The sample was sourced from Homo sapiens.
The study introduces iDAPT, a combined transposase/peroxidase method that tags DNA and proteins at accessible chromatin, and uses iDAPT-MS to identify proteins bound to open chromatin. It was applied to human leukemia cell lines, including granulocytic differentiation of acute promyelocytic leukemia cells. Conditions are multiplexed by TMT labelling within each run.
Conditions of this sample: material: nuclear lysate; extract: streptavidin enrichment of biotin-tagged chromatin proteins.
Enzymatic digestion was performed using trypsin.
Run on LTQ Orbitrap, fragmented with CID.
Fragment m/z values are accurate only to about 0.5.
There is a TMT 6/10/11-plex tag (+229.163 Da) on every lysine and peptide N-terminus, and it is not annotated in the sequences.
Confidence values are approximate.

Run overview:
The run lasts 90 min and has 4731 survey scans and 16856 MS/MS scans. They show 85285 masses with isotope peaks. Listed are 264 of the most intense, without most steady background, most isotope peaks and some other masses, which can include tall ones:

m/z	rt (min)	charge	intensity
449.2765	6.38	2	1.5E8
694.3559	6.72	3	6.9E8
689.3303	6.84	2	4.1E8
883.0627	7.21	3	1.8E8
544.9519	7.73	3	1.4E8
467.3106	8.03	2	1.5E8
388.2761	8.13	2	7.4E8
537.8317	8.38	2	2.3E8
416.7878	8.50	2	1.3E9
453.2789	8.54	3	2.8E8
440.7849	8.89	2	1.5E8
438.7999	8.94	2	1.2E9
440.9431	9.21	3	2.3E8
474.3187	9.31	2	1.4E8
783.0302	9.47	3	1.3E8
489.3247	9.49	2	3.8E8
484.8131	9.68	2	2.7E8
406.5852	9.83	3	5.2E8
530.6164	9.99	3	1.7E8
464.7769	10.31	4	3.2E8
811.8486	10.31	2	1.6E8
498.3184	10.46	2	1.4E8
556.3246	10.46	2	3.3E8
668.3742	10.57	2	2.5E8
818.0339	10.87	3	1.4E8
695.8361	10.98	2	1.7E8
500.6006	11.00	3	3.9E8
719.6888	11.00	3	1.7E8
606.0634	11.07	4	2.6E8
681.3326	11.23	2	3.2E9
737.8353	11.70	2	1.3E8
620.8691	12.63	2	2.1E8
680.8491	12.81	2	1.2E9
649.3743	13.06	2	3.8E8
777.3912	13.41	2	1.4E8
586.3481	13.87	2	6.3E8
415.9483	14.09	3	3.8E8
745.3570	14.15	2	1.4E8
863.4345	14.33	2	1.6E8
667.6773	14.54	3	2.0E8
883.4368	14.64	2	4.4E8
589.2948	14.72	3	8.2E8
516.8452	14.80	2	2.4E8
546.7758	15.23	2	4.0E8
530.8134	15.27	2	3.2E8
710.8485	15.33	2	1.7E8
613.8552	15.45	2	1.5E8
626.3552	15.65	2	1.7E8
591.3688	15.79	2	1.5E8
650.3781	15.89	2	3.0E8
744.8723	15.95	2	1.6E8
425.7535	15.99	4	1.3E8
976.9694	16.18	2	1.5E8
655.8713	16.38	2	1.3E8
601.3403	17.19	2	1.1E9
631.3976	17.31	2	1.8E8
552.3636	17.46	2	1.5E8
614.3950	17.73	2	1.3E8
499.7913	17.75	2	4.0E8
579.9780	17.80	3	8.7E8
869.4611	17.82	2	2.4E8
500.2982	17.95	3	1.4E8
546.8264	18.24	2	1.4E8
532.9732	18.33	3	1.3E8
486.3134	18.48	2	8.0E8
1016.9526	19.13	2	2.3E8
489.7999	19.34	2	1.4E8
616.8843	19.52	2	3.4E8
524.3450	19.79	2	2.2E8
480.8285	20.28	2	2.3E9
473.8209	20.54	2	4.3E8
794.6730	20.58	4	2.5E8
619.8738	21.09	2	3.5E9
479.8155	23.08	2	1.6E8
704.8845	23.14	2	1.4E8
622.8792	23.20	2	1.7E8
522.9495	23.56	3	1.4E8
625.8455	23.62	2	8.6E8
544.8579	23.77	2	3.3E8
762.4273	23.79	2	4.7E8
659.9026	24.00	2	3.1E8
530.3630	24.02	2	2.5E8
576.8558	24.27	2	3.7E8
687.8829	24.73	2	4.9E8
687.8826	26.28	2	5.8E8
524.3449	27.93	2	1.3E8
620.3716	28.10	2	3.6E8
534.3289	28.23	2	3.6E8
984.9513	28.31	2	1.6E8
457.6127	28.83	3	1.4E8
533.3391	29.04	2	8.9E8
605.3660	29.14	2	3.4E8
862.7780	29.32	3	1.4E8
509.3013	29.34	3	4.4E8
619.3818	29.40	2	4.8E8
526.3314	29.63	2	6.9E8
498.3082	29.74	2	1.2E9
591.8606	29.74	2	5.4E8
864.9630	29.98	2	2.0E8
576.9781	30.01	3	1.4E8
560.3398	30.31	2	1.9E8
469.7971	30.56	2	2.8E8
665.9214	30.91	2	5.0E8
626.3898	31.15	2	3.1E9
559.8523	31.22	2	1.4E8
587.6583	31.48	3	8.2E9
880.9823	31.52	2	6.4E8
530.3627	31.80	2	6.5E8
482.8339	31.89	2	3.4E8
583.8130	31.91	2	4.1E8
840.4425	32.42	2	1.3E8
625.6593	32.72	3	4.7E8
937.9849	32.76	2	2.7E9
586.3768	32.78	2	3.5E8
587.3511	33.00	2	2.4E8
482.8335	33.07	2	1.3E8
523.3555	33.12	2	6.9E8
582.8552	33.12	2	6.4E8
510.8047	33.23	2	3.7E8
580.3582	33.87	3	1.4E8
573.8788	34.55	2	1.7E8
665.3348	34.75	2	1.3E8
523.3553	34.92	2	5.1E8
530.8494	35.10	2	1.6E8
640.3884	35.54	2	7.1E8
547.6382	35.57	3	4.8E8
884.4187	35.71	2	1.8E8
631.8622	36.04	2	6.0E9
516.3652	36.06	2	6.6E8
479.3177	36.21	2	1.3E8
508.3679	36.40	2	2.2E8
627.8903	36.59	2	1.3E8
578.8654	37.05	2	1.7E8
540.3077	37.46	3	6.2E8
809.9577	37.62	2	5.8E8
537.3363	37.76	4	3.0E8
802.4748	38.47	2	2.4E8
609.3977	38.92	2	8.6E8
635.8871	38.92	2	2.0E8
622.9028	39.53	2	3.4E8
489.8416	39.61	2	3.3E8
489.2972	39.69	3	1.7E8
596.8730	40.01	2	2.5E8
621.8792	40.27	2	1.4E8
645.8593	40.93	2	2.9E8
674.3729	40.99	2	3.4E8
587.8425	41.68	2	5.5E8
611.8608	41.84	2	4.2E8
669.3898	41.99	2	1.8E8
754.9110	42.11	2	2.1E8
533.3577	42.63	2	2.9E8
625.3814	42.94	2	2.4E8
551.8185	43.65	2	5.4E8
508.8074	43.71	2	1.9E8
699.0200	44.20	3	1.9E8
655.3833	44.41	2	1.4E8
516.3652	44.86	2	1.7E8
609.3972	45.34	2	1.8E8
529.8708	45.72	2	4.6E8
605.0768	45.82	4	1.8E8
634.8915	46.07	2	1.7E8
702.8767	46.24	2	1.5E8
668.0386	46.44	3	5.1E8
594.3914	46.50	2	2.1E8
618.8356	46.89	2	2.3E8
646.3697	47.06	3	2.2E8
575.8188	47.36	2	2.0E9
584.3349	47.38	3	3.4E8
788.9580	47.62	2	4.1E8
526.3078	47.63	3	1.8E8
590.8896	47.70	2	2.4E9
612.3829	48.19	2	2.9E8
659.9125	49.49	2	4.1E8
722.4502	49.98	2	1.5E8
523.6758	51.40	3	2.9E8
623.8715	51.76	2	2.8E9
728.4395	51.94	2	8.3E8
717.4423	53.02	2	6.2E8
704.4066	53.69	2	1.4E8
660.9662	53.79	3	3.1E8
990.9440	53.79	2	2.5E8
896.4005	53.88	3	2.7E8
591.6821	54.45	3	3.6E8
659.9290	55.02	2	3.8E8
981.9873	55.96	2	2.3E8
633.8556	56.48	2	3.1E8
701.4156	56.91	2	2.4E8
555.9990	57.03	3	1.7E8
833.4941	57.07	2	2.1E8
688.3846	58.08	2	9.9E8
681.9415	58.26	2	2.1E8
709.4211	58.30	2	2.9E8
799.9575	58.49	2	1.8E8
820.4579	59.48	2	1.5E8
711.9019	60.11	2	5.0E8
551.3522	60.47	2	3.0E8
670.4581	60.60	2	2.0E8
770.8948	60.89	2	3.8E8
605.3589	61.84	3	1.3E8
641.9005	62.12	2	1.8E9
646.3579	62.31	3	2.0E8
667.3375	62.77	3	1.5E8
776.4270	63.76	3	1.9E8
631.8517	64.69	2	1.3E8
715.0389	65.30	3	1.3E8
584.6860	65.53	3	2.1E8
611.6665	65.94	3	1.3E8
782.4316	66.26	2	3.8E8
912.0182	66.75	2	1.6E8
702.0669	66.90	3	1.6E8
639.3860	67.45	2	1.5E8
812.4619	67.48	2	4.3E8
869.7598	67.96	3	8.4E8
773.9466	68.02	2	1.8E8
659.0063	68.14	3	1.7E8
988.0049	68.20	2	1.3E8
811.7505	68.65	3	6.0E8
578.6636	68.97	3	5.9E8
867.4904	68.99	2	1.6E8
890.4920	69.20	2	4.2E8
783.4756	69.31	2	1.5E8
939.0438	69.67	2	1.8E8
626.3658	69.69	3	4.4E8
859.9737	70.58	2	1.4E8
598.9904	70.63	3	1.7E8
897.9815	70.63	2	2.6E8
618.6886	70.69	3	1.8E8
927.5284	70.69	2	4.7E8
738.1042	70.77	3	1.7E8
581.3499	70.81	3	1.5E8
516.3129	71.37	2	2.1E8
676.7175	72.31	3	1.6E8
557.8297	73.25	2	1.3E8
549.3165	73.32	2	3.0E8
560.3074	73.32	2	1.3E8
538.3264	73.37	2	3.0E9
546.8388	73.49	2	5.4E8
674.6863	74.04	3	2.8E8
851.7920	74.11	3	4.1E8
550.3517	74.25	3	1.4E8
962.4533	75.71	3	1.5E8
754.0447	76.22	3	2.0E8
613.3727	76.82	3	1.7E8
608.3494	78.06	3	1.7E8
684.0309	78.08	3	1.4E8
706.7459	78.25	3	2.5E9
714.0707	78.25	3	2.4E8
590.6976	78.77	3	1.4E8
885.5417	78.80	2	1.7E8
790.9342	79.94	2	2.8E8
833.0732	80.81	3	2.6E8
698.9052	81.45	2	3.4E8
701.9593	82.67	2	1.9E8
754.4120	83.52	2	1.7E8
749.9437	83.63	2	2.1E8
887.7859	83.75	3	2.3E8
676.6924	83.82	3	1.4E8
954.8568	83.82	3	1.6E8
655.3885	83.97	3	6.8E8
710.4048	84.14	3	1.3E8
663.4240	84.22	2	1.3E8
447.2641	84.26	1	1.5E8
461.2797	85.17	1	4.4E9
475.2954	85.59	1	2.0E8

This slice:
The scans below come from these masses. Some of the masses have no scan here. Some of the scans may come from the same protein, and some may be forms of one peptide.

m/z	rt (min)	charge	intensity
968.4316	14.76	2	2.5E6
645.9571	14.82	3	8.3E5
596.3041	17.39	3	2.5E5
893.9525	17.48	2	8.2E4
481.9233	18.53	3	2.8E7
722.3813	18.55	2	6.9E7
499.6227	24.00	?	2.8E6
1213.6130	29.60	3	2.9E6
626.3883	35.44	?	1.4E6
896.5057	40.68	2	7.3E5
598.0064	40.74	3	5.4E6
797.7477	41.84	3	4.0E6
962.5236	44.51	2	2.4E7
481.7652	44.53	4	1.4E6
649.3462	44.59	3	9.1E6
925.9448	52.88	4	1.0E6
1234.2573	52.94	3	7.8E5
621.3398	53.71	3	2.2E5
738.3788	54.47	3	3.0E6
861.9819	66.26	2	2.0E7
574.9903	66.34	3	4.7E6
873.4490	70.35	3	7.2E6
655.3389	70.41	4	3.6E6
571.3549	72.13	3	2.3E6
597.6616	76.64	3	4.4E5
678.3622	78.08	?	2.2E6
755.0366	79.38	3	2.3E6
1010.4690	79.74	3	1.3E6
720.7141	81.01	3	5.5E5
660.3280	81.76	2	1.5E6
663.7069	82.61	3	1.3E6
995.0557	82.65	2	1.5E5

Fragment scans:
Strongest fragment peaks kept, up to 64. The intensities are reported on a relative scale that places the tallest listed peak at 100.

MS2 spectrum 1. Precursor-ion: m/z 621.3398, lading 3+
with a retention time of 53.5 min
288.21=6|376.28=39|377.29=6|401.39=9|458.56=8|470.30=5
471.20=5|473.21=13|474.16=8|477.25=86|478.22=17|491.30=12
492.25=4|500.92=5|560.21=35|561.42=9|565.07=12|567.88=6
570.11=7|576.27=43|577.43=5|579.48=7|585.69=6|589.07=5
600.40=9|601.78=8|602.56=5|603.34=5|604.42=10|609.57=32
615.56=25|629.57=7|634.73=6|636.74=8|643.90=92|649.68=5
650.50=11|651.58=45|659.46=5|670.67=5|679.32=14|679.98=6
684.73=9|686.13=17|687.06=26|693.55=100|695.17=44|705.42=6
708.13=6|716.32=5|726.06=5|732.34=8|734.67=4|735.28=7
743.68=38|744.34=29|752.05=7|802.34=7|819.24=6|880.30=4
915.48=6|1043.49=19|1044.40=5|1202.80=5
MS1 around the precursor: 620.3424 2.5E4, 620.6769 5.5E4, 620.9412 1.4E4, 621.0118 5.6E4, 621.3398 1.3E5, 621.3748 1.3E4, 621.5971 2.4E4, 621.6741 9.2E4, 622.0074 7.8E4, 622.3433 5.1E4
Ions assigned:
| m/z | ion |
|---|---|
| 376.28 | y1 +K |
| 477.25 | y2 +T |
| 576.27 | y3 +V |
| 705.42 | y4 +E |
| 687.06 | b4 |
| 915.48 | b6 +N[Deamidated]L |
| 458.56 | b6^2 |
| 1043.49 | b7 +Q |
| 643.90 | b9^2 +NE |
| 693.55 | b10^2 +V |
| 743.68 | b11^2 +T |
| 473.21 | a3 |
| 684.73 | b10-18^2 or b10-17^2 |
| 615.56 | p-18^3 |
| 377.29 | y1 isotope |
| 478.22 | y2 isotope |
| 577.43 | y3 isotope |
| 1044.40 | b7 isotope |
Top candidate: DGVWN[Deamidated]LQNEVTK (confidence 95%)
Source protein: Pre-mRNA-processing-splicing factor 8 (PRPF8, Q6P2Q9)

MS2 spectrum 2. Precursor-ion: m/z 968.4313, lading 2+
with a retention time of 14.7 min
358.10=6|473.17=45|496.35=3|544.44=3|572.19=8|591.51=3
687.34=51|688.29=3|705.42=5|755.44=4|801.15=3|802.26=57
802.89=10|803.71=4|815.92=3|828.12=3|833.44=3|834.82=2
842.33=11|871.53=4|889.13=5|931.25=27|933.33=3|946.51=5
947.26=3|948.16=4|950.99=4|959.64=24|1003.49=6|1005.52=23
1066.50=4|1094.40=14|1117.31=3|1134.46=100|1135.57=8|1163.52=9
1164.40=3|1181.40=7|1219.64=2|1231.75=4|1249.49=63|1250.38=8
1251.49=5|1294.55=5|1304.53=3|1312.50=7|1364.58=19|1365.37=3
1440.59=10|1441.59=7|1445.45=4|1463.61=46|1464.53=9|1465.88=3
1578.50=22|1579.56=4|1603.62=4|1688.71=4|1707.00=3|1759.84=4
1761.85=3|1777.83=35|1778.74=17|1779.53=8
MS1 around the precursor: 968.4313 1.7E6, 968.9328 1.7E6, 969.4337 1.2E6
Ions assigned:
| m/z | ion |
|---|---|
| 496.35 | y4 |
| 755.44 | y6 +MQ |
| 842.33 | y7 +S |
| 1005.52 | y8 +Y |
| 1134.46 | y9 +E |
| 1249.49 | y10 +D |
| 1364.58 | y11 +D |
| 1463.61 | y12 +V |
| 1578.50 | y13 +D |
| 358.10 | b1 +Q |
| 473.17 | b2 +D |
| 572.19 | b3 +V |
| 687.34 | b4 +D |
| 802.26 | b5 +D |
| 931.25 | b6 +E |
| 1094.40 | b7 +Y |
| 1181.40 | b8 +S |
| 1312.50 | b9 +M |
| 1440.59 | b10 +Q |
| 1603.62 | b11 +Y |
| 1761.85 | b13 +SA |
| 1117.31 | y9-17 |
| 1445.45 | y12-18 |
| 1163.52 | b8-18 |
| 1294.55 | b9-18 |
| 1066.50 | a7 |
| 959.64 | p-18^2 |
| 688.29 | b4 isotope |
| 1135.57 | y9 isotope |
| 1250.38 | y10 isotope |
| 1441.59 | b10 isotope |
| 1464.53 | y12 isotope |
| 1579.56 | y13 isotope |
Top candidate: QDVDDEYSMQYSAR (confidence 99%)
Source protein: SWI/SNF-related matrix-associated actin-dependent regulator of chromatin subfamily A member 2 (SMARCA2, P51531)

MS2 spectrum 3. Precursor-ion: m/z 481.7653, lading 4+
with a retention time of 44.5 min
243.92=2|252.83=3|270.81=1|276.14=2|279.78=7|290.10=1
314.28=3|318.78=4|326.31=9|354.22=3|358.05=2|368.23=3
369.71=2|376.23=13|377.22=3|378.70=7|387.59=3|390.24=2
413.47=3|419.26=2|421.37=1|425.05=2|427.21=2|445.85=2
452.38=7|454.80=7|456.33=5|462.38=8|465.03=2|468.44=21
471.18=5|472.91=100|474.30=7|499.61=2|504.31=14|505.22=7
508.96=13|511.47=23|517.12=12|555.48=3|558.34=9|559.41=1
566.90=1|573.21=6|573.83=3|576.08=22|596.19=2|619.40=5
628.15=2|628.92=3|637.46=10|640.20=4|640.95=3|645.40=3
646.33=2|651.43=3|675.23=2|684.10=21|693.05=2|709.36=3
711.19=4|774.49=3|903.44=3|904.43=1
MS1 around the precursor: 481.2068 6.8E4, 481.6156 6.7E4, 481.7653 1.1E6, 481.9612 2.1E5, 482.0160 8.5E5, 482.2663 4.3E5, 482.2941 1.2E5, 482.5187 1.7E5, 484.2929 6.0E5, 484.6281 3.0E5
Ions assigned:
| m/z | ion |
|---|---|
| 376.23 | y1 +K |
| 504.31 | y2 +Q |
| 651.43 | y3 +F |
| 326.31 | y3^2 |
| 511.47 | y6^2 +LEQ |
| 576.08 | y7^2 +E |
| 684.10 | y9^2 +SE |
| 471.18 | b2 +QL |
| 558.34 | b3 +S |
| 645.40 | b4 +S |
| 774.49 | b5 +E |
| 903.44 | b6 +E |
| 508.96 | b7^2 +L |
| 637.46 | b9^2 +EQ |
| 377.22 | y1 isotope |
| 559.41 | b3 isotope |
| 646.33 | b4 isotope |
| 904.43 | b6 isotope |
Top candidate: QLSSEELEQFQK (confidence 99%)
Source protein: Isoleucine--tRNA ligase, cytoplasmic (IARS1, P41252)

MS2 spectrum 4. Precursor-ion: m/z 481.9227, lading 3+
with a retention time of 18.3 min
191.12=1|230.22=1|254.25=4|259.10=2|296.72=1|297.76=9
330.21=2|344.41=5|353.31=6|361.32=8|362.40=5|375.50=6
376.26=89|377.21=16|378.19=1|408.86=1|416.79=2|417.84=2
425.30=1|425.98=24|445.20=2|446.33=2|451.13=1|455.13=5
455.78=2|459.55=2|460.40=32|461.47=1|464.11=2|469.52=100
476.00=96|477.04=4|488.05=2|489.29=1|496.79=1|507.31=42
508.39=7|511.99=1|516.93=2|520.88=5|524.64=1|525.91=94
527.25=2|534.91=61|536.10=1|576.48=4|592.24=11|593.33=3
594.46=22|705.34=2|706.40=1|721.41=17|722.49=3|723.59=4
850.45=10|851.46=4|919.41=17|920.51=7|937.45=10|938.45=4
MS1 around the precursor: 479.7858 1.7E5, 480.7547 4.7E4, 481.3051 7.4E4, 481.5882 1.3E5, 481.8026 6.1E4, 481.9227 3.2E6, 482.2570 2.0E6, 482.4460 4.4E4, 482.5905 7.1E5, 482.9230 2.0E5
Ions assigned:
| m/z | ion |
|---|---|
| 376.26 | y1 +K |
| 507.31 | y2 +M |
| 254.25 | y2^2 |
| 594.46 | y3 +S |
| 297.76 | y3^2 |
| 445.20 | b3 +ASG |
| 592.24 | b4 +F |
| 721.41 | b5 +E |
| 361.32 | b5^2 |
| 850.45 | b6 +E |
| 425.98 | b6^2 |
| 937.45 | b7 +S |
| 469.52 | b7^2 |
| 534.91 | b8^2 +M |
| 919.41 | b7-18 |
| 460.40 | b7-18^2 |
| 525.91 | b8-18^2 |
| 476.00 | p-18^3 |
| 377.21 | y1 isotope |
| 508.39 | y2 isotope |
| 593.33 | b4 isotope |
| 722.49 | b5 isotope |
| 851.46 | b6 isotope |
| 920.51 | b7-18 isotope |
| 938.45 | b7 isotope |
Top candidate: ASGFEESMK (confidence 99%)
Source protein: Pre-mRNA-processing-splicing factor 8 (PRPF8, Q6P2Q9)

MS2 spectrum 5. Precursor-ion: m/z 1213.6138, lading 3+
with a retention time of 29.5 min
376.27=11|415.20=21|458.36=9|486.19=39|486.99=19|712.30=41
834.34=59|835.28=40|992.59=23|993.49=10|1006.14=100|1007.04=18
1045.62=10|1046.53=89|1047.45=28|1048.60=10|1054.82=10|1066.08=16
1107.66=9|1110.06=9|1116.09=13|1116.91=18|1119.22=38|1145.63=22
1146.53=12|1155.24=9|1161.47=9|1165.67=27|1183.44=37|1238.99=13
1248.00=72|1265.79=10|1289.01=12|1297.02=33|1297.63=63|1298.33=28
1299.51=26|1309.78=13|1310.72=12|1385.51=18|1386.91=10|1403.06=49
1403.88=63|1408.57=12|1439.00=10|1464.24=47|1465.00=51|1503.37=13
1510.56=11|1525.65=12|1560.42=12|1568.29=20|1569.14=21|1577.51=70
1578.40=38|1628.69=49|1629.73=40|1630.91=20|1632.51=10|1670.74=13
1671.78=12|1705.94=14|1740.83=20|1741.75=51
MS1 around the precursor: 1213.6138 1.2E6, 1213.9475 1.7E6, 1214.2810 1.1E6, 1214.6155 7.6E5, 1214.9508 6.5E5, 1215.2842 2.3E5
Ions assigned:
| m/z | ion |
|---|---|
| 376.27 | y1 +K |
| 834.34 | y5 |
| 1046.53 | y7 +PD |
| 1145.63 | y8 +V |
| 1628.69 | y12 |
| 1116.09 | y16^2 |
| 1165.67 | y17^2 +V |
| 1265.79 | y19^2 +AE |
| 1464.24 | y23^2 |
| 1577.51 | y25^2 +PE |
| 415.20 | b3 +GGA |
| 486.19 | b4 +A |
| 712.30 | b6 +PE |
| 1408.57 | b13 |
| 1006.14 | b17^2 |
| 1054.82 | b18^2 +P |
| 1119.22 | b19^2 +E |
| 1183.44 | b20^2 +Q |
| 1248.00 | b21^2 +E |
| 1297.63 | b22^2 +V |
| 1403.06 | b24^2 +PD |
| 1439.00 | b25^2 +A |
| 1503.37 | b26^2 +E |
| 1632.51 | b28^2 +EE |
| 1385.51 | y10-17 |
| 1045.62 | b18-18^2 |
| 1110.06 | b19-18^2 |
| 835.28 | y5 isotope |
| 1047.45 | y7 isotope |
| 1146.53 | y8 isotope |
| 1629.73 | y12 isotope |
Top candidate: GGAAPEGPNEAEVTSGKPEQEVPDAEEEK (confidence 99%)
Source protein: Nuclear autoantigenic sperm protein (NASP, P49321)

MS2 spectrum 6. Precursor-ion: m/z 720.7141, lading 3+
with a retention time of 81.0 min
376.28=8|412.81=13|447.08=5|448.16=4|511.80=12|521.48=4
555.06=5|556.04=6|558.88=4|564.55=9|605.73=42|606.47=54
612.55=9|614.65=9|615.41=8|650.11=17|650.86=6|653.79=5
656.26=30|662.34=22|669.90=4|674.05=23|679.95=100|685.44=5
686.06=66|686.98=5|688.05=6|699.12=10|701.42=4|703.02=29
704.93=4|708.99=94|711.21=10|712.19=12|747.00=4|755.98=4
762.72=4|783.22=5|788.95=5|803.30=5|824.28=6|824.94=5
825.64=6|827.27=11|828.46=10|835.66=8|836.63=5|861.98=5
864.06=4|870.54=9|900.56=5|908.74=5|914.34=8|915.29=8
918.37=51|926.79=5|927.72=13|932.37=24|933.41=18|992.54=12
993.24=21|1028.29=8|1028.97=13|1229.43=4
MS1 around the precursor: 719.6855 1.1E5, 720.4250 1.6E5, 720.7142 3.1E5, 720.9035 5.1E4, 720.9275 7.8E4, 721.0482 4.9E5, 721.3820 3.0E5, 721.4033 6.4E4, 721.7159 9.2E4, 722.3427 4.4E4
Ions assigned:
| m/z | ion |
|---|---|
| 932.37 | y9 |
| 612.55 | b4 |
| 412.81 | b6^2 +VI |
| 564.55 | b9^2 +SES |
| 614.65 | b10^2 +T |
| 870.54 | b15^2 |
| 992.54 | b17^2 +IM |
| 1028.29 | b18^2 +A |
| 605.73 | b10-18^2 |
| 918.37 | b16-18^2 |
| 711.21 | b12-18^2 or b5 |
| 933.41 | y9 isotope |
Top candidate: IDGPVISESTPIAETIMAS (confidence 85%); alternatively none of these (confidence 15%)
Source protein: Lamina-associated polypeptide 2, isoforms beta/gamma (TMPO, P42167)

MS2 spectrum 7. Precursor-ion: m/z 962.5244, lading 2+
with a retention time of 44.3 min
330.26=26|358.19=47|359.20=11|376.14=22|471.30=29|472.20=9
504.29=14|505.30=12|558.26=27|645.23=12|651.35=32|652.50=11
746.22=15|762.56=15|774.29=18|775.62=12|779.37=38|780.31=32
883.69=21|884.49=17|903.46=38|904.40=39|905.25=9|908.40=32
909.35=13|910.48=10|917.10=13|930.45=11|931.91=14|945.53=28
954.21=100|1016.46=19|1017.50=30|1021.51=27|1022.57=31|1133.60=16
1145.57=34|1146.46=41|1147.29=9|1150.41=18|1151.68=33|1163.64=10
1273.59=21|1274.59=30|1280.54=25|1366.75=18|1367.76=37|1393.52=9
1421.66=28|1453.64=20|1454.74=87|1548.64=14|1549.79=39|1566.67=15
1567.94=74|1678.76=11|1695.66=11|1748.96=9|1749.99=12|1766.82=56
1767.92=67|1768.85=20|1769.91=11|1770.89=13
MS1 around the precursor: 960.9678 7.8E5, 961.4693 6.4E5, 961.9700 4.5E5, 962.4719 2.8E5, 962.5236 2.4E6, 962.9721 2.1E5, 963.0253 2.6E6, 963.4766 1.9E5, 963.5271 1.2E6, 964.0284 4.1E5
Same neutral mass as scan 3, in a different charge state and at about the same time. Shared peaks include that scan's b2, b3, b4, b5, b6, y1, y2 and y3.
Ions assigned:
| m/z | ion |
|---|---|
| 376.14 | y1 +K |
| 504.29 | y2 +Q |
| 651.35 | y3 +F |
| 779.37 | y4 +Q |
| 908.40 | y5 +E |
| 1021.51 | y6 +L |
| 1366.75 | y9 +SEE |
| 1453.64 | y10 +S |
| 1566.67 | y11 +L |
| 358.19 | b1 +Q |
| 471.30 | b2 +L |
| 558.26 | b3 +S |
| 645.23 | b4 +S |
| 774.29 | b5 +E |
| 903.46 | b6 +E |
| 1016.46 | b7 +L |
| 1145.57 | b8 +E |
| 1273.59 | b9 +Q |
| 1548.64 | b11 +FQ |
| 1133.60 | y7-17 |
| 1549.79 | y11-17 |
| 330.26 | a1 |
| 472.20 | b2 isotope |
| 652.50 | y3 isotope |
| 909.35 | y5 isotope |
Top candidate: QLSSEELEQFQK (confidence 99%)
Source protein: Isoleucine--tRNA ligase, cytoplasmic (IARS1, P41252)

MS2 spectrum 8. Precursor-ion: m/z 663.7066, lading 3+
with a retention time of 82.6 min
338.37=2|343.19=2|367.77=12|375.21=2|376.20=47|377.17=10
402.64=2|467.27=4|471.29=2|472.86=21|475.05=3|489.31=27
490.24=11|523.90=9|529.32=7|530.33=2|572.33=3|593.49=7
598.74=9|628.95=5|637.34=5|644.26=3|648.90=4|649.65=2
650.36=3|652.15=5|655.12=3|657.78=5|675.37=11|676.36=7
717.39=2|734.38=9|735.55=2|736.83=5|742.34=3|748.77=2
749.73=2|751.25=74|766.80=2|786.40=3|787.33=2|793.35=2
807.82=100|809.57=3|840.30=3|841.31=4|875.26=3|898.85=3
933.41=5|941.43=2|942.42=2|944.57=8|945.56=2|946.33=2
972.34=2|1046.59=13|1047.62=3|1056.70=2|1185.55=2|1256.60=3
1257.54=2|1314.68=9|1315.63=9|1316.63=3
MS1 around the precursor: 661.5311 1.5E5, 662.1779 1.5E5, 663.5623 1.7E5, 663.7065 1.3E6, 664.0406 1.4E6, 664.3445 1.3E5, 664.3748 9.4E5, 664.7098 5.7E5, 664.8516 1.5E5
Ions assigned:
| m/z | ion |
|---|---|
| 376.20 | y1 +K |
| 489.31 | y2 +I |
| 675.37 | y3 +W |
| 338.37 | y3^2 |
| 933.41 | y5 +EE |
| 467.27 | y5^2 |
| 343.19 | b1 +I |
| 529.32 | b2 +W |
| 941.43 | b6 |
| 1185.55 | b8 +DE |
| 593.49 | b8^2 |
| 1314.68 | b9 +E |
| 751.25 | b10^2 +W |
| 807.82 | b11^2 +I |
| 786.40 | y4-18 |
| 648.90 | b9-18^2 |
| 377.17 | y1 isotope |
| 490.24 | y2 isotope |
| 530.33 | b2 isotope |
| 1315.63 | b9 isotope |
Top candidate: IWPTLTDEEWIK (confidence 99%)
Source protein: Pre-mRNA-processing-splicing factor 8 (PRPF8, Q6P2Q9)

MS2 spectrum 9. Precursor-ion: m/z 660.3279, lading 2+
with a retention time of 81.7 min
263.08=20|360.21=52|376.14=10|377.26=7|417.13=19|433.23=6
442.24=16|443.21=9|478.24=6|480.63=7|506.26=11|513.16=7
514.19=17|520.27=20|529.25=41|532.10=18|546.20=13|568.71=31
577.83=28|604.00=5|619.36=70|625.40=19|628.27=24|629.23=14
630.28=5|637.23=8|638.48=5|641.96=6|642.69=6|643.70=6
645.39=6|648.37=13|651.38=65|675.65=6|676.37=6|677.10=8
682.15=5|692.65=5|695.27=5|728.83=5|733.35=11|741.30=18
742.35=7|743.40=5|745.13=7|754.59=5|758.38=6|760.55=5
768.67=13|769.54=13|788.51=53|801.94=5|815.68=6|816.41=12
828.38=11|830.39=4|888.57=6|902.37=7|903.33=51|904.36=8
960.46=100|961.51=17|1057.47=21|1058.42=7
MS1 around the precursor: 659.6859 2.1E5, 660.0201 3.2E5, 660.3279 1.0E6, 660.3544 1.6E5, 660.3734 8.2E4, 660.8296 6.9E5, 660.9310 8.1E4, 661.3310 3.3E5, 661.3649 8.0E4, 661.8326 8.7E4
Ions assigned:
| m/z | ion |
|---|---|
| 263.08 | y2 +PF |
| 360.21 | y3 +P |
| 417.13 | y4 +G |
| 532.10 | y5 +D |
| 695.27 | y6 +Y |
| 478.24 | b2 +FT |
| 625.40 | b3 +F |
| 788.51 | b4 +Y |
| 903.33 | b5 +D |
| 960.46 | b6 +G |
| 1057.47 | b7 +P |
| 514.19 | y5-18 |
| 651.38 | p-18^2 |
| 904.36 | b5 isotope |
| 961.51 | b6 isotope |
| 1058.42 | b7 isotope |
Top candidate: FTFYDGPPF (confidence 99%)
Source protein: Isoleucine--tRNA ligase, cytoplasmic (IARS1, P41252)

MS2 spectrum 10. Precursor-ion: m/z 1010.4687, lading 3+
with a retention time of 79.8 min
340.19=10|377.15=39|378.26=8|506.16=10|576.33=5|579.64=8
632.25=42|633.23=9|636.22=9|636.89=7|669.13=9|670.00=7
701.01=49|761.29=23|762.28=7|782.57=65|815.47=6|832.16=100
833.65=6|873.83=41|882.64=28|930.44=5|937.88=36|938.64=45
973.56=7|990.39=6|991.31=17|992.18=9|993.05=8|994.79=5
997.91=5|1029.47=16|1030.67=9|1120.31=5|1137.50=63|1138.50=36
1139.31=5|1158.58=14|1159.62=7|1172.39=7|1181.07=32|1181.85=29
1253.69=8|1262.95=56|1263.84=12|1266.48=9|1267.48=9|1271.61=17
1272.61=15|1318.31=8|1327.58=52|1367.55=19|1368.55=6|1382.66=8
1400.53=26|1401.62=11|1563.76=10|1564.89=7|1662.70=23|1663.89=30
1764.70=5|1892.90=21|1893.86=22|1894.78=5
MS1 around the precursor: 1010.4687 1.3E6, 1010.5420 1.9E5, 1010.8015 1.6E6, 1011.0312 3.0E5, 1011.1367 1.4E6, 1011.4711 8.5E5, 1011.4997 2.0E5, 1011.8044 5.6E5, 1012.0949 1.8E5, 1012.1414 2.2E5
Ions assigned:
| m/z | ion |
|---|---|
| 377.15 | y3 +PNF |
| 506.16 | y4 +E |
| 669.13 | y5 +Y |
| 1137.50 | y9 |
| 1266.48 | y10 +E |
| 1367.55 | y11 +T |
| 576.33 | b4 |
| 815.47 | b7 +PAA |
| 930.44 | b8 +D |
| 1029.47 | b9 +V |
| 1158.58 | b10 +E |
| 1271.61 | b11 +I |
| 636.22 | b11^2 |
| 1400.53 | b12 +E |
| 701.01 | b12^2 |
| 1563.76 | b13 +Y |
| 782.57 | b13^2 |
| 1662.70 | b14 +V |
| 832.16 | b14^2 |
| 882.64 | b15^2 +T |
| 1892.90 | b16 +E |
| 1181.07 | b20^2 |
| 1262.95 | b21^2 +Y |
| 1327.58 | b22^2 +E |
| 990.39 | y8-18 |
| 1382.66 | b12-18 |
| 937.88 | b16-18^2 |
| 1318.31 | b22-18^2 |
| 1253.69 | b21-18^2 or b11-18 |
| 378.26 | y3 isotope |
| 1138.50 | y9 isotope |
| 1159.62 | b10 isotope |
| 1267.48 | y10 isotope |
| 1272.61 | b11 isotope |
| 1368.55 | y11 isotope |
| 1401.62 | b12 isotope |
| 1564.89 | b13 isotope |
| 1663.89 | b14 isotope |
| 1893.86 | b16 isotope |
Top candidate: GSDSPAADVEIEYVTEEPEIYEPNF (confidence 99%)
Source protein: Splicing factor 3B subunit 2 (SF3B2, Q13435)

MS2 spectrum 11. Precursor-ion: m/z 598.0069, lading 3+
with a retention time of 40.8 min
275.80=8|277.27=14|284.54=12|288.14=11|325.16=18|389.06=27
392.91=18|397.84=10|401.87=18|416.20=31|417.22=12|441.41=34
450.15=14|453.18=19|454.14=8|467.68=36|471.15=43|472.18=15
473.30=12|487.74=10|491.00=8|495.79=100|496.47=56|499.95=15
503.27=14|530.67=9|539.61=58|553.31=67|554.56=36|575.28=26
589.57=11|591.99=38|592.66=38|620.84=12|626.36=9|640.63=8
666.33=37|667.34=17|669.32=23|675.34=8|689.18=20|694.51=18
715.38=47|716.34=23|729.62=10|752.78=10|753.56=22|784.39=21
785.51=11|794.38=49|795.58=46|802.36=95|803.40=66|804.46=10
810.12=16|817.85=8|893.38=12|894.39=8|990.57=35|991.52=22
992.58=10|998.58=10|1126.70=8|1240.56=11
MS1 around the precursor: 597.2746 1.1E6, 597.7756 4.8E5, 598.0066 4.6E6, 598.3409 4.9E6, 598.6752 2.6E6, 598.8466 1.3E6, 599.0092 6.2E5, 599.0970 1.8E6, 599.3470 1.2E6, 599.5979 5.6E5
Ions assigned:
| m/z | ion |
|---|---|
| 288.14 | y2 +LR |
| 416.20 | y3 +Q |
| 553.31 | y4 +H |
| 277.27 | y4^2 |
| 666.33 | y5 +L |
| 794.38 | y6 +Q |
| 397.84 | y6^2 |
| 893.38 | y7 +V |
| 990.57 | y8 +P |
| 495.79 | y8^2 |
| 539.61 | y9^2 +S |
| 753.56 | y13^2 |
| 471.15 | b3 +GPS |
| 715.38 | b5 +PF |
| 802.36 | b6 +S |
| 450.15 | b7^2 +P |
| 998.58 | b8 +V |
| 499.95 | b8^2 |
| 1126.70 | b9 +Q |
| 620.84 | b10^2 +L |
| 752.78 | b12^2 +HQ |
| 453.18 | b3-18 |
| 275.80 | b4-18^2 |
| 784.39 | b6-18 |
| 441.41 | y11^3 or b7-18^2 |
| 591.99 | p-18^3 |
| 417.22 | y3 isotope |
| 472.18 | b3 isotope |
| 667.34 | y5 isotope |
| 716.34 | b5 isotope |
| 785.51 | b6-18 isotope |
| 894.39 | y7 isotope |
| 991.52 | y8 isotope |
Top candidate: GPSPFSPVQLHQLR (confidence 99%)
Source protein: SWI/SNF-related matrix-associated actin-dependent regulator of chromatin subfamily A member 2 (SMARCA2, P51531)

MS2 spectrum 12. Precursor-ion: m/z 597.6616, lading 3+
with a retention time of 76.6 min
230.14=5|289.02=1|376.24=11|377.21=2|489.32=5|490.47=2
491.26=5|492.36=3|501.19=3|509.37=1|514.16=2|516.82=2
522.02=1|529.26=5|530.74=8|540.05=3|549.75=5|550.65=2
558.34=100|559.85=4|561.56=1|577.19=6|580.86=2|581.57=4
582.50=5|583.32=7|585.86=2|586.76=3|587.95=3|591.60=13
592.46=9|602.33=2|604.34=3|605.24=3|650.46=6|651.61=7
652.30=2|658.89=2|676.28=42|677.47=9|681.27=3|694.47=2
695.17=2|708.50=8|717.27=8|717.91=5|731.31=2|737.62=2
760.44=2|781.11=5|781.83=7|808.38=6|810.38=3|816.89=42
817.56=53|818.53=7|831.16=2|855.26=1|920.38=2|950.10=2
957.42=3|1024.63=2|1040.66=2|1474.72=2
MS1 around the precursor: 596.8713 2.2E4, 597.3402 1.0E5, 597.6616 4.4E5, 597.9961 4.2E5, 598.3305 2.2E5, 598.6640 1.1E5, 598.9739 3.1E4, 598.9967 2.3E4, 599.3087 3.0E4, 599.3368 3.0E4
Ions assigned:
| m/z | ion |
|---|---|
| 376.24 | y1 +K |
| 489.32 | y2 +I |
| 501.19 | y6^2 |
| 558.34 | y7^2 +N |
| 681.27 | y9^2 +MD |
| 1474.72 | y10 +I |
| 676.28 | b4 |
| 708.50 | b10^2 |
| 591.60 | p-18^3 |
| 377.21 | y1 isotope |
| 490.47 | y2 isotope |
| 677.47 | b4 isotope |
Top candidate: SIMDNFTEIIK with a sodium ion in place of a proton (+21.982 Da) (unlocalised) (confidence 90%)
Source protein: Isoform Surf5A of Mediator of RNA polymerase II transcription subunit 22 (MED22, Q15528-2) (or a close relative)

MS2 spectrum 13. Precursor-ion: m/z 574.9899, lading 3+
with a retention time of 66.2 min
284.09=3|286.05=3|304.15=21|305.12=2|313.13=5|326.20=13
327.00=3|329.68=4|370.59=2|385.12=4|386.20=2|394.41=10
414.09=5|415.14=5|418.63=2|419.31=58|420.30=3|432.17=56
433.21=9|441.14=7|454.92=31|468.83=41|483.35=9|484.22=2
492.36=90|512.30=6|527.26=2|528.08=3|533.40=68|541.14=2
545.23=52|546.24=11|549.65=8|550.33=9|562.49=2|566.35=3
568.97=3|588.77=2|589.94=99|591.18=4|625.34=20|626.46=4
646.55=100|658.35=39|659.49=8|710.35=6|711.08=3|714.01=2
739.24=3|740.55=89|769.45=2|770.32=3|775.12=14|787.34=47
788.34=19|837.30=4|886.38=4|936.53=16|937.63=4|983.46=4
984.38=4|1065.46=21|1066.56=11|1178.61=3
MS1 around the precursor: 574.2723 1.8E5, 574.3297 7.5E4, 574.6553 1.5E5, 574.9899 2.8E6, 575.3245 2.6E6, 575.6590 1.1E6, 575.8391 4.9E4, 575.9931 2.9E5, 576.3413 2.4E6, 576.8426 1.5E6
Ions assigned:
| m/z | ion |
|---|---|
| 304.15 | y2 +ER |
| 432.17 | y3 +Q |
| 545.23 | y4 +L |
| 658.35 | y5 +I |
| 329.68 | y5^2 |
| 787.34 | y6 +E |
| 394.41 | y6^2 |
| 886.38 | y7 +V |
| 983.46 | y8 +P |
| 492.36 | y8^2 |
| 549.65 | y9^2 +D |
| 512.30 | b3 +PQG |
| 625.34 | b4 +L |
| 837.30 | b6 +DP |
| 419.31 | b6^2 |
| 936.53 | b7 +V |
| 468.83 | b7^2 |
| 1065.46 | b8 +E |
| 533.40 | b8^2 |
| 1178.61 | b9 +I |
| 589.94 | b9^2 |
| 646.55 | b10^2 +L |
| 710.35 | b11^2 +Q |
| 775.12 | b12^2 +E |
| 286.05 | y2-18 |
| 414.09 | y3-18 |
| 527.26 | y4-18 |
| 770.32 | y6-17 |
| 483.35 | y8-18^2 |
| 433.21 | y3 isotope |
| 546.24 | y4 isotope |
| 626.46 | b4 isotope |
| 659.49 | y5 isotope |
| 788.34 | y6 isotope |
| 937.63 | b7 isotope |
| 1066.56 | b8 isotope |
Top candidate: PQGLDPVEILQER (confidence 99%)
Source protein: SWI/SNF-related matrix-associated actin-dependent regulator of chromatin subfamily A member 2 (SMARCA2, P51531)

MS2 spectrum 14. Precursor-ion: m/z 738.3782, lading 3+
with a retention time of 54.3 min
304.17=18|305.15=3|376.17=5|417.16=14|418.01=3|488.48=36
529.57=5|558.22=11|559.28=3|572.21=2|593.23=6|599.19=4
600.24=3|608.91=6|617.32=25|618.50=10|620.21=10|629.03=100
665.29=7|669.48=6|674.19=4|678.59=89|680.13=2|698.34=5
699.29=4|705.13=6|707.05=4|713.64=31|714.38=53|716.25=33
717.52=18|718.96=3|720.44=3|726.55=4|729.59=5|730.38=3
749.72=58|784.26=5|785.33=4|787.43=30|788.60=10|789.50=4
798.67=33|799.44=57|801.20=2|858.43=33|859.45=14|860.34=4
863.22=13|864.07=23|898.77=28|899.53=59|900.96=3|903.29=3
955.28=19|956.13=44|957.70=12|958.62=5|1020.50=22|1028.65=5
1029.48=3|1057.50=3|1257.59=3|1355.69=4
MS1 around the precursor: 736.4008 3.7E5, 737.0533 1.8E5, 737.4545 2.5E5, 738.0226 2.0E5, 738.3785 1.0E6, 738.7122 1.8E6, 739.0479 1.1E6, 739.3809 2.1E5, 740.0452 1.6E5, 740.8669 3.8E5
Ions assigned:
| m/z | ion |
|---|---|
| 304.17 | y2 +ER |
| 417.16 | y3 +L |
| 488.48 | y4 +A |
| 617.32 | y5 +E |
| 716.25 | y6 +V |
| 787.43 | y7 +A |
| 858.43 | y8 +A |
| 1028.65 | y10 +AV |
| 558.22 | b3 +AQE |
| 784.26 | b5 +PE |
| 1057.50 | b8 +SGE |
| 593.23 | b9^2 +Q |
| 629.03 | b10^2 +A |
| 1355.69 | b11 +V |
| 678.59 | b11^2 |
| 713.64 | b12^2 +A |
| 749.72 | b13^2 +A |
| 798.67 | b14^2 +V |
| 863.22 | b15^2 +E |
| 898.77 | b16^2 +A |
| 955.28 | b17^2 +L |
| 1020.50 | b18^2 +E |
| 698.34 | y6-18 |
| 669.48 | b11-18^2 |
| 620.21 | b10-18^2 or b10-17^2 |
| 418.01 | y3 isotope |
| 559.28 | b3 isotope |
| 618.50 | y5 isotope |
| 788.60 | y7 isotope |
| 859.45 | y8 isotope |
| 1029.48 | y10 isotope |
Top candidate: AQEPESGEQAVAAVEALER (confidence 99%)
Source protein: Zinc finger protein 496 (ZNF496, Q96IT1)

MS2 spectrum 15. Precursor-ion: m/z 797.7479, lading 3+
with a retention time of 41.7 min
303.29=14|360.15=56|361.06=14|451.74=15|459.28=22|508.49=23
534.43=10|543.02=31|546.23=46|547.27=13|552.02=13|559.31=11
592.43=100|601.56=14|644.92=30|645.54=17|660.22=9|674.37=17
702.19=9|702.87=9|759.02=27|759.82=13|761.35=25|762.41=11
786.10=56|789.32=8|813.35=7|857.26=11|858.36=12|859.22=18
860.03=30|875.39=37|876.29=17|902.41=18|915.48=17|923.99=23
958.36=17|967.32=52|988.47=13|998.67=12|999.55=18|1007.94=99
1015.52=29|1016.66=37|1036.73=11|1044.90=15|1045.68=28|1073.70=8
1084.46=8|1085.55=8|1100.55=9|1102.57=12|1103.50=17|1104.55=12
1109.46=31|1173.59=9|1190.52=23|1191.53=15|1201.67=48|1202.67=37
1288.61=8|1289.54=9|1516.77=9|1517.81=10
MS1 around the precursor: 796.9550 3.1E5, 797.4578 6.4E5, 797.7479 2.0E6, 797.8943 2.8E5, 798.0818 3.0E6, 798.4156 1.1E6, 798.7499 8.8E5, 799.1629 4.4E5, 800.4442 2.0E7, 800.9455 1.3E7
Ions assigned:
| m/z | ion |
|---|---|
| 360.15 | y4 |
| 459.28 | y5 +V |
| 546.23 | y6 +S |
| 674.37 | y7 +Q |
| 761.35 | y8 +S |
| 875.39 | y9 +N |
| 988.47 | y10 +I |
| 1103.50 | y11 +D |
| 1190.52 | y12 +S |
| 1289.54 | y13 +V |
| 645.54 | y13^2 |
| 559.31 | b3 +SEI |
| 660.22 | b4 +T |
| 902.41 | b6 +NQ |
| 1015.52 | b7 +L |
| 1102.57 | b8 +S |
| 1201.67 | b9 +V |
| 1288.61 | b10 +S |
| 644.92 | b10^2 |
| 702.19 | b11^2 +D |
| 1516.77 | b12 +I |
| 759.02 | b12^2 |
| 967.32 | b16^2 |
| 1016.66 | b17^2 +V |
| 1044.90 | b18^2 +G |
| 1073.70 | b19^2 +G |
| 1109.46 | b20^2 +A |
| 858.36 | y9-17 |
| 1084.46 | b8-18 |
| 1085.55 | b8-17 |
| 1173.59 | a9 or y12-17 |
| 361.06 | y4 isotope |
| 547.27 | y6 isotope |
| 762.41 | y8 isotope |
| 876.29 | y9 isotope |
| 1104.55 | y11 isotope |
| 1191.53 | y12 isotope |
| 1202.67 | b9 isotope |
| 1517.81 | b12 isotope |
Top candidate: SEITNQLSVSDINSQSVGGAR (confidence 99%)
Source protein: Zinc finger FYVE domain-containing protein 16 (ZFYVE16, Q7Z3T8)

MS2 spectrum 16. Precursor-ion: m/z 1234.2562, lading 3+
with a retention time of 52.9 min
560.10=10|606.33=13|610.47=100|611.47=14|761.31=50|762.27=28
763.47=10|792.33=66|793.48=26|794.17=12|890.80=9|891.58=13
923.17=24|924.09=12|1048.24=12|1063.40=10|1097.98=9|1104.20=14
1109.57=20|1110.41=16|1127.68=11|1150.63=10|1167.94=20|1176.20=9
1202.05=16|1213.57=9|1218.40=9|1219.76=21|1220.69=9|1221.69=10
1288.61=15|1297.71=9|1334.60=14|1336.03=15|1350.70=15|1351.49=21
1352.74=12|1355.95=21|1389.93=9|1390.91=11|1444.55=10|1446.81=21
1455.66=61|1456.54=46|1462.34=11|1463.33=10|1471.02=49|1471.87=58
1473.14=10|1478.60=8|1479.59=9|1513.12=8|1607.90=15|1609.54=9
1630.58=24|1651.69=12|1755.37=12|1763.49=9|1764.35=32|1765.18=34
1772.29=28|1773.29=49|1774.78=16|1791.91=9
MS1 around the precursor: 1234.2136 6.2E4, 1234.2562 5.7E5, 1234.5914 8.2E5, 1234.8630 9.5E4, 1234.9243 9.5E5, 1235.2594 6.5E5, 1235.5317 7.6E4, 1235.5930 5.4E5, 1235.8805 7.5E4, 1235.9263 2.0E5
Ions assigned:
| m/z | ion |
|---|---|
| 761.31 | y6 |
| 1219.76 | y8 +TK |
| 610.47 | y8^2 |
| 1334.60 | y9 +D |
| 1651.69 | y12 +TSE |
| 1048.24 | y16^2 |
| 1176.20 | y18^2 +QQ |
| 1389.93 | y21^2 +WQL |
| 1455.66 | y22^2 +M |
| 1513.12 | y23^2 +D |
| 606.33 | b4 |
| 792.33 | b6 +AD |
| 1109.57 | b8 +MW |
| 1350.70 | b10 +QL |
| 1478.60 | b11 +Q |
| 1791.91 | b14 +QGQ |
| 1471.02 | b22^2 |
| 762.27 | y6 isotope |
| 793.48 | b6 isotope |
| 1110.41 | b8 isotope |
| 1220.69 | y8 isotope |
| 1479.59 | b11 isotope |
Top candidate: GGVYADMWQLQQGQEETSEDTKPQTMER (confidence 99%)
Source protein: ATP-binding cassette sub-family B member 6 (ABCB6, Q9NP58)

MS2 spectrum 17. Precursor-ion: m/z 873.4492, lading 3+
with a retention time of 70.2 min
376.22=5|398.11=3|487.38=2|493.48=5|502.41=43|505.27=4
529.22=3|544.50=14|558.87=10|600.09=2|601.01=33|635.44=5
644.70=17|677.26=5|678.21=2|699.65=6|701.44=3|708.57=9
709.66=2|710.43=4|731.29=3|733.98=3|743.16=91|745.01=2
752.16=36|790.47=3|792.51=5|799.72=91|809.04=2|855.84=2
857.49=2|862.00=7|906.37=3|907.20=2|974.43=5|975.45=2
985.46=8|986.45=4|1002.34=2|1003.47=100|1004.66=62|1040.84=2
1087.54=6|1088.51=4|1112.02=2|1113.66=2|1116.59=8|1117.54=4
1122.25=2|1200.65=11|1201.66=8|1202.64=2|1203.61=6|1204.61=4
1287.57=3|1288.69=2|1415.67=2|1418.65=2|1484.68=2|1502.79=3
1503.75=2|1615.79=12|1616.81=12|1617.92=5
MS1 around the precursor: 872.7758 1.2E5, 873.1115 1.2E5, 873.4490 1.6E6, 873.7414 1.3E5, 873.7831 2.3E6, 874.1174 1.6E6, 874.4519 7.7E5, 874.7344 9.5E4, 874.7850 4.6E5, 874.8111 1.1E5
Ions assigned:
| m/z | ion |
|---|---|
| 376.22 | y1 +K |
| 505.27 | y2 +E |
| 677.26 | y4 +GD |
| 792.51 | y5 +D |
| 906.37 | y6 +N |
| 1003.47 | y7 +P |
| 502.41 | y7^2 |
| 1116.59 | y8 +L |
| 558.87 | y8^2 |
| 1203.61 | y9 +S |
| 1418.65 | y11 +SQ |
| 529.22 | b3 +EGI |
| 731.29 | b5 +AM |
| 974.43 | b7 +DQ |
| 1087.54 | b8 +L |
| 544.50 | b8^2 |
| 1200.65 | b9 +L |
| 601.01 | b9^2 |
| 1287.57 | b10 +S |
| 644.70 | b10^2 |
| 1415.67 | b11 +Q |
| 708.57 | b11^2 |
| 1502.79 | b12 +S |
| 752.16 | b12^2 |
| 1615.79 | b13 +L |
| 985.46 | y7-18 |
| 635.44 | b10-18^2 |
| 1484.68 | b12-18 |
| 743.16 | b12-18^2 |
| 799.72 | b13-18^2 |
| 678.21 | y4 isotope |
| 907.20 | y6 isotope |
| 975.45 | b7 isotope |
| 1004.66 | y7 isotope |
| 1088.51 | b8 isotope |
| 1117.54 | y8 isotope |
| 1201.66 | b9 isotope |
| 1204.61 | y9 isotope |
| 1288.69 | b10 isotope |
| 1503.75 | b12 isotope |
| 1616.81 | b13 isotope |
Top candidate: EGIAMDQLLSQSLPNDGDEK (confidence 99%)
Source protein: Programmed cell death protein 2-like (PDCD2L, Q9BRP1)

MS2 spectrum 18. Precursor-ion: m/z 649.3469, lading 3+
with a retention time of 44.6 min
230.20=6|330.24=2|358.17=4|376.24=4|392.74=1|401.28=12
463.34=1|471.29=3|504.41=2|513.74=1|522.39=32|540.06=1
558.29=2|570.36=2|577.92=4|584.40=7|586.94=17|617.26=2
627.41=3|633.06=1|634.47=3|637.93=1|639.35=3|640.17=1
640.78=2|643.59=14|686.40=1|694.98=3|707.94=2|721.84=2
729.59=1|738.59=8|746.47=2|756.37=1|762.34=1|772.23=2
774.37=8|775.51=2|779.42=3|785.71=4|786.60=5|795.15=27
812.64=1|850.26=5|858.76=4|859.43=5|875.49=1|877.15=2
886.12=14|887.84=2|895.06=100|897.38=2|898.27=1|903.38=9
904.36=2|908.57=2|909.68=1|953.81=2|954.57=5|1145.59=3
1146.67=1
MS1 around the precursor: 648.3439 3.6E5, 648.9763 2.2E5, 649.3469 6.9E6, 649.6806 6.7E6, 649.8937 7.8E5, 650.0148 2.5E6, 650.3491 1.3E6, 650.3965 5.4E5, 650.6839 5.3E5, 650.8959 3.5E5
Relative to scan 7, the neutral mass is about 21.98 Da heavier. The peaks in common include scan 7's b1, b2, b5, b6, y1, y2 and y4.
Ions assigned:
| m/z | ion |
|---|---|
| 376.24 | y1 +K |
| 504.41 | y2 +Q |
| 779.42 | y4 +QF |
| 522.39 | y6^2 +LE[Cation:Na] |
| 586.94 | y7^2 +E |
| 694.98 | y9^2 +SE |
| 738.59 | y10^2 +S |
| 795.15 | y11^2 +L |
| 358.17 | b1 +Q |
| 471.29 | b2 +L |
| 774.37 | b5 +SSE |
| 903.38 | b6 +E |
| 584.40 | b8^2 +LE[Cation:Na] |
| 721.84 | b10^2 +QF |
| 577.92 | y7-18^2 |
| 627.41 | b4-18 |
| 639.35 | b9-18^2 |
| 643.59 | p-18^3 |
| 775.51 | b5 isotope |
| 904.36 | b6 isotope |
Top candidate: QLSSEELEQFQK, carrying a sodium ion in place of a proton (+21.982 Da) at an undetermined site (confidence 90%)
Source protein: Isoleucine--tRNA ligase, cytoplasmic (IARS1, P41252)

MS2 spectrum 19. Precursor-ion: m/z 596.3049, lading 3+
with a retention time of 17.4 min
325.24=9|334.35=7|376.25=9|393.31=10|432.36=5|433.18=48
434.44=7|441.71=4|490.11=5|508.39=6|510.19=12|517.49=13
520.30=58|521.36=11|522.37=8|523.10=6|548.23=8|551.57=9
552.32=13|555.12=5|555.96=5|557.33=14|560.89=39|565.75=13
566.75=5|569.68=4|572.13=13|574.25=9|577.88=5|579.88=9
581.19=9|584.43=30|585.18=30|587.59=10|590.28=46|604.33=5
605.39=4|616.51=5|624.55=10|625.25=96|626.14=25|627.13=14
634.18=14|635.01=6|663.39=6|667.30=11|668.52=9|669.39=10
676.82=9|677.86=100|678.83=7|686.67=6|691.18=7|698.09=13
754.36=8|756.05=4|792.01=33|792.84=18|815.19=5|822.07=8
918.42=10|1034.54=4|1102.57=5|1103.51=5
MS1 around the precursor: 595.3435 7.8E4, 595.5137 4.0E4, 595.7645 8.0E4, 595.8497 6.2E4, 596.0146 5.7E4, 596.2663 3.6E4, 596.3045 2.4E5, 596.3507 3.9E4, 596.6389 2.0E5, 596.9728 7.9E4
Ions assigned:
| m/z | ion |
|---|---|
| 376.25 | y1 +K |
| 433.18 | y2 +G |
| 520.30 | y3 +S |
| 667.30 | y4 +F |
| 334.35 | y4^2 |
| 754.36 | y5 +S |
| 441.71 | y6^2 +Q |
| 698.09 | y11^2 |
| 393.31 | b1 +Y |
| 517.49 | b7^2 |
| 560.89 | b8^2 +S |
| 634.18 | b9^2 +F |
| 677.86 | b10^2 +S |
| 625.25 | b9-18^2 |
| 590.28 | p-18^3 |
| 521.36 | y3 isotope |
Top candidate: YPGENDQSFSGK (confidence 99%)
Source protein: E3 ubiquitin-protein ligase DZIP3 (DZIP3, Q86Y13)

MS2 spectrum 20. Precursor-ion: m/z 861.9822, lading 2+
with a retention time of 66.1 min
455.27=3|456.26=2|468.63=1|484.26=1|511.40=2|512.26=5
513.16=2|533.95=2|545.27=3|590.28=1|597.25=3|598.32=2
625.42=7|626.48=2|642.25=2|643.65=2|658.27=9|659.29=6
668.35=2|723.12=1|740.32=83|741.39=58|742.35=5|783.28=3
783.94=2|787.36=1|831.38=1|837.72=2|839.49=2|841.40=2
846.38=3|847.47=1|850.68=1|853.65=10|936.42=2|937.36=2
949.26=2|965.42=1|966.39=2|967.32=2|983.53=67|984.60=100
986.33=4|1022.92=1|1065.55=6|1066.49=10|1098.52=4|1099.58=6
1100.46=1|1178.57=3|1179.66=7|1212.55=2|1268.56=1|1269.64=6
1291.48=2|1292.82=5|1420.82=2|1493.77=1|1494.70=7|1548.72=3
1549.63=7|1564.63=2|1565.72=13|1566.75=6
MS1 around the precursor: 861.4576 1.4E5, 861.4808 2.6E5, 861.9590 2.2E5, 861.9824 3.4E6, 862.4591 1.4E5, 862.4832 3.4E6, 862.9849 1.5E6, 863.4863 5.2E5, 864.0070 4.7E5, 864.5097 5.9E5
Same neutral mass as scan 13, at another charge and at about the same time. The peaks in common include that scan's b3, b4, b7, b8, b9, y4, y5 and y8.
Ions assigned:
| m/z | ion |
|---|---|
| 545.27 | y4 |
| 658.27 | y5 +I |
| 983.53 | y8 +PVE |
| 1098.52 | y9 +D |
| 455.27 | b2 +PQ |
| 512.26 | b3 +G |
| 625.42 | b4 +L |
| 740.32 | b5 +D |
| 936.42 | b7 +PV |
| 1065.55 | b8 +E |
| 1178.57 | b9 +I |
| 1548.72 | b12 +LQE |
| 966.39 | y8-17 |
| 853.65 | p-17^2 |
| 513.16 | b3 isotope |
| 626.48 | b4 isotope |
| 967.32 | y8-17 isotope |
Top candidate: PQGLDPVEILQER (confidence 99%)
Source protein: SWI/SNF-related matrix-associated actin-dependent regulator of chromatin subfamily A member 2 (SMARCA2, P51531)

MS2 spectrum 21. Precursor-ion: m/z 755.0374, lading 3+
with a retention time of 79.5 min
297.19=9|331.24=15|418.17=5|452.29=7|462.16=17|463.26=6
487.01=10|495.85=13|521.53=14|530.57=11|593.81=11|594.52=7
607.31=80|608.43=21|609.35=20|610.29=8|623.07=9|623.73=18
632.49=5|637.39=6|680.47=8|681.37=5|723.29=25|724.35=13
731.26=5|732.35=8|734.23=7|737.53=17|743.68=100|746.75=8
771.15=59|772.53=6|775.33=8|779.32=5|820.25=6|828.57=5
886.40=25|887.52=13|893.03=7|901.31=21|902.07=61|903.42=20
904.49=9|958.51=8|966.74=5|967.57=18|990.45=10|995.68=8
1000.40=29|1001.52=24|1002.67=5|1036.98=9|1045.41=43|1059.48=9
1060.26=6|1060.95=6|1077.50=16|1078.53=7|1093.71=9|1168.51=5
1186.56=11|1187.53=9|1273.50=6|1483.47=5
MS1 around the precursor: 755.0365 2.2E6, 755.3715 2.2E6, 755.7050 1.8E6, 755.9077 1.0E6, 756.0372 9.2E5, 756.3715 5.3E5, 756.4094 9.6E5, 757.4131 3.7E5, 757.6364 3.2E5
Ions assigned:
| m/z | ion |
|---|---|
| 331.24 | y3 +GVR |
| 462.16 | y4 +M |
| 723.29 | y6 +NF |
| 886.40 | y7 +Y |
| 1000.40 | y8 +N |
| 1186.56 | y9 +W |
| 593.81 | y9^2 |
| 1273.50 | y10 +S |
| 637.39 | y10^2 |
| 607.31 | b3 +FMV |
| 775.33 | b5 +PA |
| 903.42 | b6 +Q |
| 452.29 | b6^2 |
| 990.45 | b7 +S |
| 495.85 | b7^2 |
| 1077.50 | b8 +S |
| 632.49 | b9^2 +W |
| 771.15 | b11^2 +NY |
| 901.31 | b13^2 +NF |
| 995.68 | b15^2 +MG |
| 1045.41 | b16^2 +V |
| 1059.48 | b8-18 |
| 680.47 | b10-18^2 or y11^2 |
| 463.26 | y4 isotope |
| 608.43 | b3 isotope |
| 724.35 | y6 isotope |
| 887.52 | y7 isotope |
| 904.49 | b6 isotope |
| 1078.53 | b8 isotope |
| 1187.53 | y9 isotope |
Top candidate: FMVPAQSSWNYNFMGVR (confidence 99%)
Source protein: Pre-mRNA-processing-splicing factor 8 (PRPF8, Q6P2Q9)

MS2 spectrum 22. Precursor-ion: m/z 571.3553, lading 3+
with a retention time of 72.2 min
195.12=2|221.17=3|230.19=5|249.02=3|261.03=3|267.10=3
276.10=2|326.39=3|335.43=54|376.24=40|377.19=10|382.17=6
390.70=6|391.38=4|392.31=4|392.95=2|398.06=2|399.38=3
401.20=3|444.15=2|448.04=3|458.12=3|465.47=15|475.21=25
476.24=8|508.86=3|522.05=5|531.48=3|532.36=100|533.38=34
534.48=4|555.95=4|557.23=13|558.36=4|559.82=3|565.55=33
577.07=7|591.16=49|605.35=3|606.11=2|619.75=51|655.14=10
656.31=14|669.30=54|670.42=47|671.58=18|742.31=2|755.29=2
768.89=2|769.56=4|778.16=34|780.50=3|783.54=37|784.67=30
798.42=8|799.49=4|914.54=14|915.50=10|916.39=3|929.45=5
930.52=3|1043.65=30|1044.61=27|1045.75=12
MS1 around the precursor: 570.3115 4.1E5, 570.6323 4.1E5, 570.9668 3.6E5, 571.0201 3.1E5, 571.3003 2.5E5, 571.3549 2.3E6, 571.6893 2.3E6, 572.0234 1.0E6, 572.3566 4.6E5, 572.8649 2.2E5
Ions assigned:
| m/z | ion |
|---|---|
| 376.24 | y1 +K |
| 475.21 | y2 +V |
| 532.36 | y3 +G |
| 669.30 | y4 +H |
| 335.43 | y4^2 |
| 798.42 | y5 +E |
| 929.45 | y6 +M |
| 465.47 | y6^2 |
| 557.23 | b3 +TLL |
| 783.54 | b5 +LI |
| 914.54 | b6 +M |
| 1043.65 | b7 +E |
| 591.16 | b8^2 +H |
| 619.75 | b9^2 +G |
| 565.55 | p-18^3 |
| 377.19 | y1 isotope |
| 476.24 | y2 isotope |
| 533.38 | y3 isotope |
| 558.36 | b3 isotope |
| 799.49 | y5 isotope |
| 915.50 | b6 isotope |
| 930.52 | y6 isotope |
Top candidate: TLLLIMEHGVK (confidence 99%)
Source protein: Ubiquitin carboxyl-terminal hydrolase 34 (USP34, Q70CQ2)

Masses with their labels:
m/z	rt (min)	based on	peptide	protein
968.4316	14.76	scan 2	QDVDDEYSMQYSAR	SMARCA2
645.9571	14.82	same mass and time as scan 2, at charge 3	QDVDDEYSMQYSAR	SMARCA2
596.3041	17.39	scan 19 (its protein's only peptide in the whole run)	YPGENDQSFSGK	DZIP3 (rests on one peptide)
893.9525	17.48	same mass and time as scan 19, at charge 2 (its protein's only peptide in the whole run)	YPGENDQSFSGK	DZIP3 (rests on one peptide)
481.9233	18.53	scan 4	ASGFEESMK	PRPF8
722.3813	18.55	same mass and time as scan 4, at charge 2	ASGFEESMK	PRPF8
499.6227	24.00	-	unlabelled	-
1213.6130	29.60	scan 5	GGAAPEGPNEAEVTSGKPEQEVPDAEEEK	NASP
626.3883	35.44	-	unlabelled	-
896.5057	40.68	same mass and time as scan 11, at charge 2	GPSPFSPVQLHQLR	SMARCA2
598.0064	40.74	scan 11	GPSPFSPVQLHQLR	SMARCA2
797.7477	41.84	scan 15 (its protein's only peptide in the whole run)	SEITNQLSVSDINSQSVGGAR	ZFYVE16 (rests on one peptide)
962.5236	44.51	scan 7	QLSSEELEQFQK	IARS1
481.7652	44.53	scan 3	QLSSEELEQFQK	IARS1
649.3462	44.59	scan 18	QLSSEELEQFQK with a sodium ion in place of a proton (+21.982 Da) (unlocalised)	IARS1
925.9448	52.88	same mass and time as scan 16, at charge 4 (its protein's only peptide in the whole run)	GGVYADMWQLQQGQEETSEDTKPQTMER	ABCB6 (rests on one peptide)
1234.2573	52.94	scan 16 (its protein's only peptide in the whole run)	GGVYADMWQLQQGQEETSEDTKPQTMER	ABCB6 (rests on one peptide)
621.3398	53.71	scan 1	DGVWN[Deamidated]LQNEVTK	PRPF8
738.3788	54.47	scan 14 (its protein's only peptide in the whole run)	AQEPESGEQAVAAVEALER	ZNF496 (rests on one peptide)
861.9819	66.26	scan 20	PQGLDPVEILQER	SMARCA2
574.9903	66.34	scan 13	PQGLDPVEILQER	SMARCA2
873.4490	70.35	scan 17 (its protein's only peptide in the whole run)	EGIAMDQLLSQSLPNDGDEK	PDCD2L (rests on one peptide)
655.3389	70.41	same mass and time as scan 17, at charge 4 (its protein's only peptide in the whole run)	EGIAMDQLLSQSLPNDGDEK	PDCD2L (rests on one peptide)
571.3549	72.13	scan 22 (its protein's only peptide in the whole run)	TLLLIMEHGVK	USP34 (rests on one peptide)
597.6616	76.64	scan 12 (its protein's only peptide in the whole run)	SIMDNFTEIIK and a sodium ion in place of a proton (+21.982 Da), position not fixed by the fragments	MED22 (or a close relative) (rests on one peptide)
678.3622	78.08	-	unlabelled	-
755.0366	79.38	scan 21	FMVPAQSSWNYNFMGVR	PRPF8
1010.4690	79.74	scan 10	GSDSPAADVEIEYVTEEPEIYEPNF	SF3B2
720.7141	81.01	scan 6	IDGPVISESTPIAETIMAS	TMPO
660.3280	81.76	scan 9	FTFYDGPPF	IARS1
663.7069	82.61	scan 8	IWPTLTDEEWIK	PRPF8
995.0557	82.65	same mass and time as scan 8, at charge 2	IWPTLTDEEWIK	PRPF8

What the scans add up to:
- Scans 1, 4, 8 and 21: 4 peptides of Pre-mRNA-processing-splicing factor 8 (PRPF8, Q6P2Q9). These scans cover residues 1211-1222, 1506-1514, 1967-1978 and 2271-2287 of its 2335 residues.
- Scans 2, 11, 13 and 20: 3 peptides of SWI/SNF-related matrix-associated actin-dependent regulator of chromatin subfamily A member 2 (SMARCA2, P51531). These scans cover residues 170-183, 334-346 and 683-696 of its 1590 residues.
- Scans 3, 7, 9 and 18: 2 peptides of Isoleucine--tRNA ligase, cytoplasmic (IARS1, P41252). These scans cover residues 41-49 and 918-929 of its 1262 residues.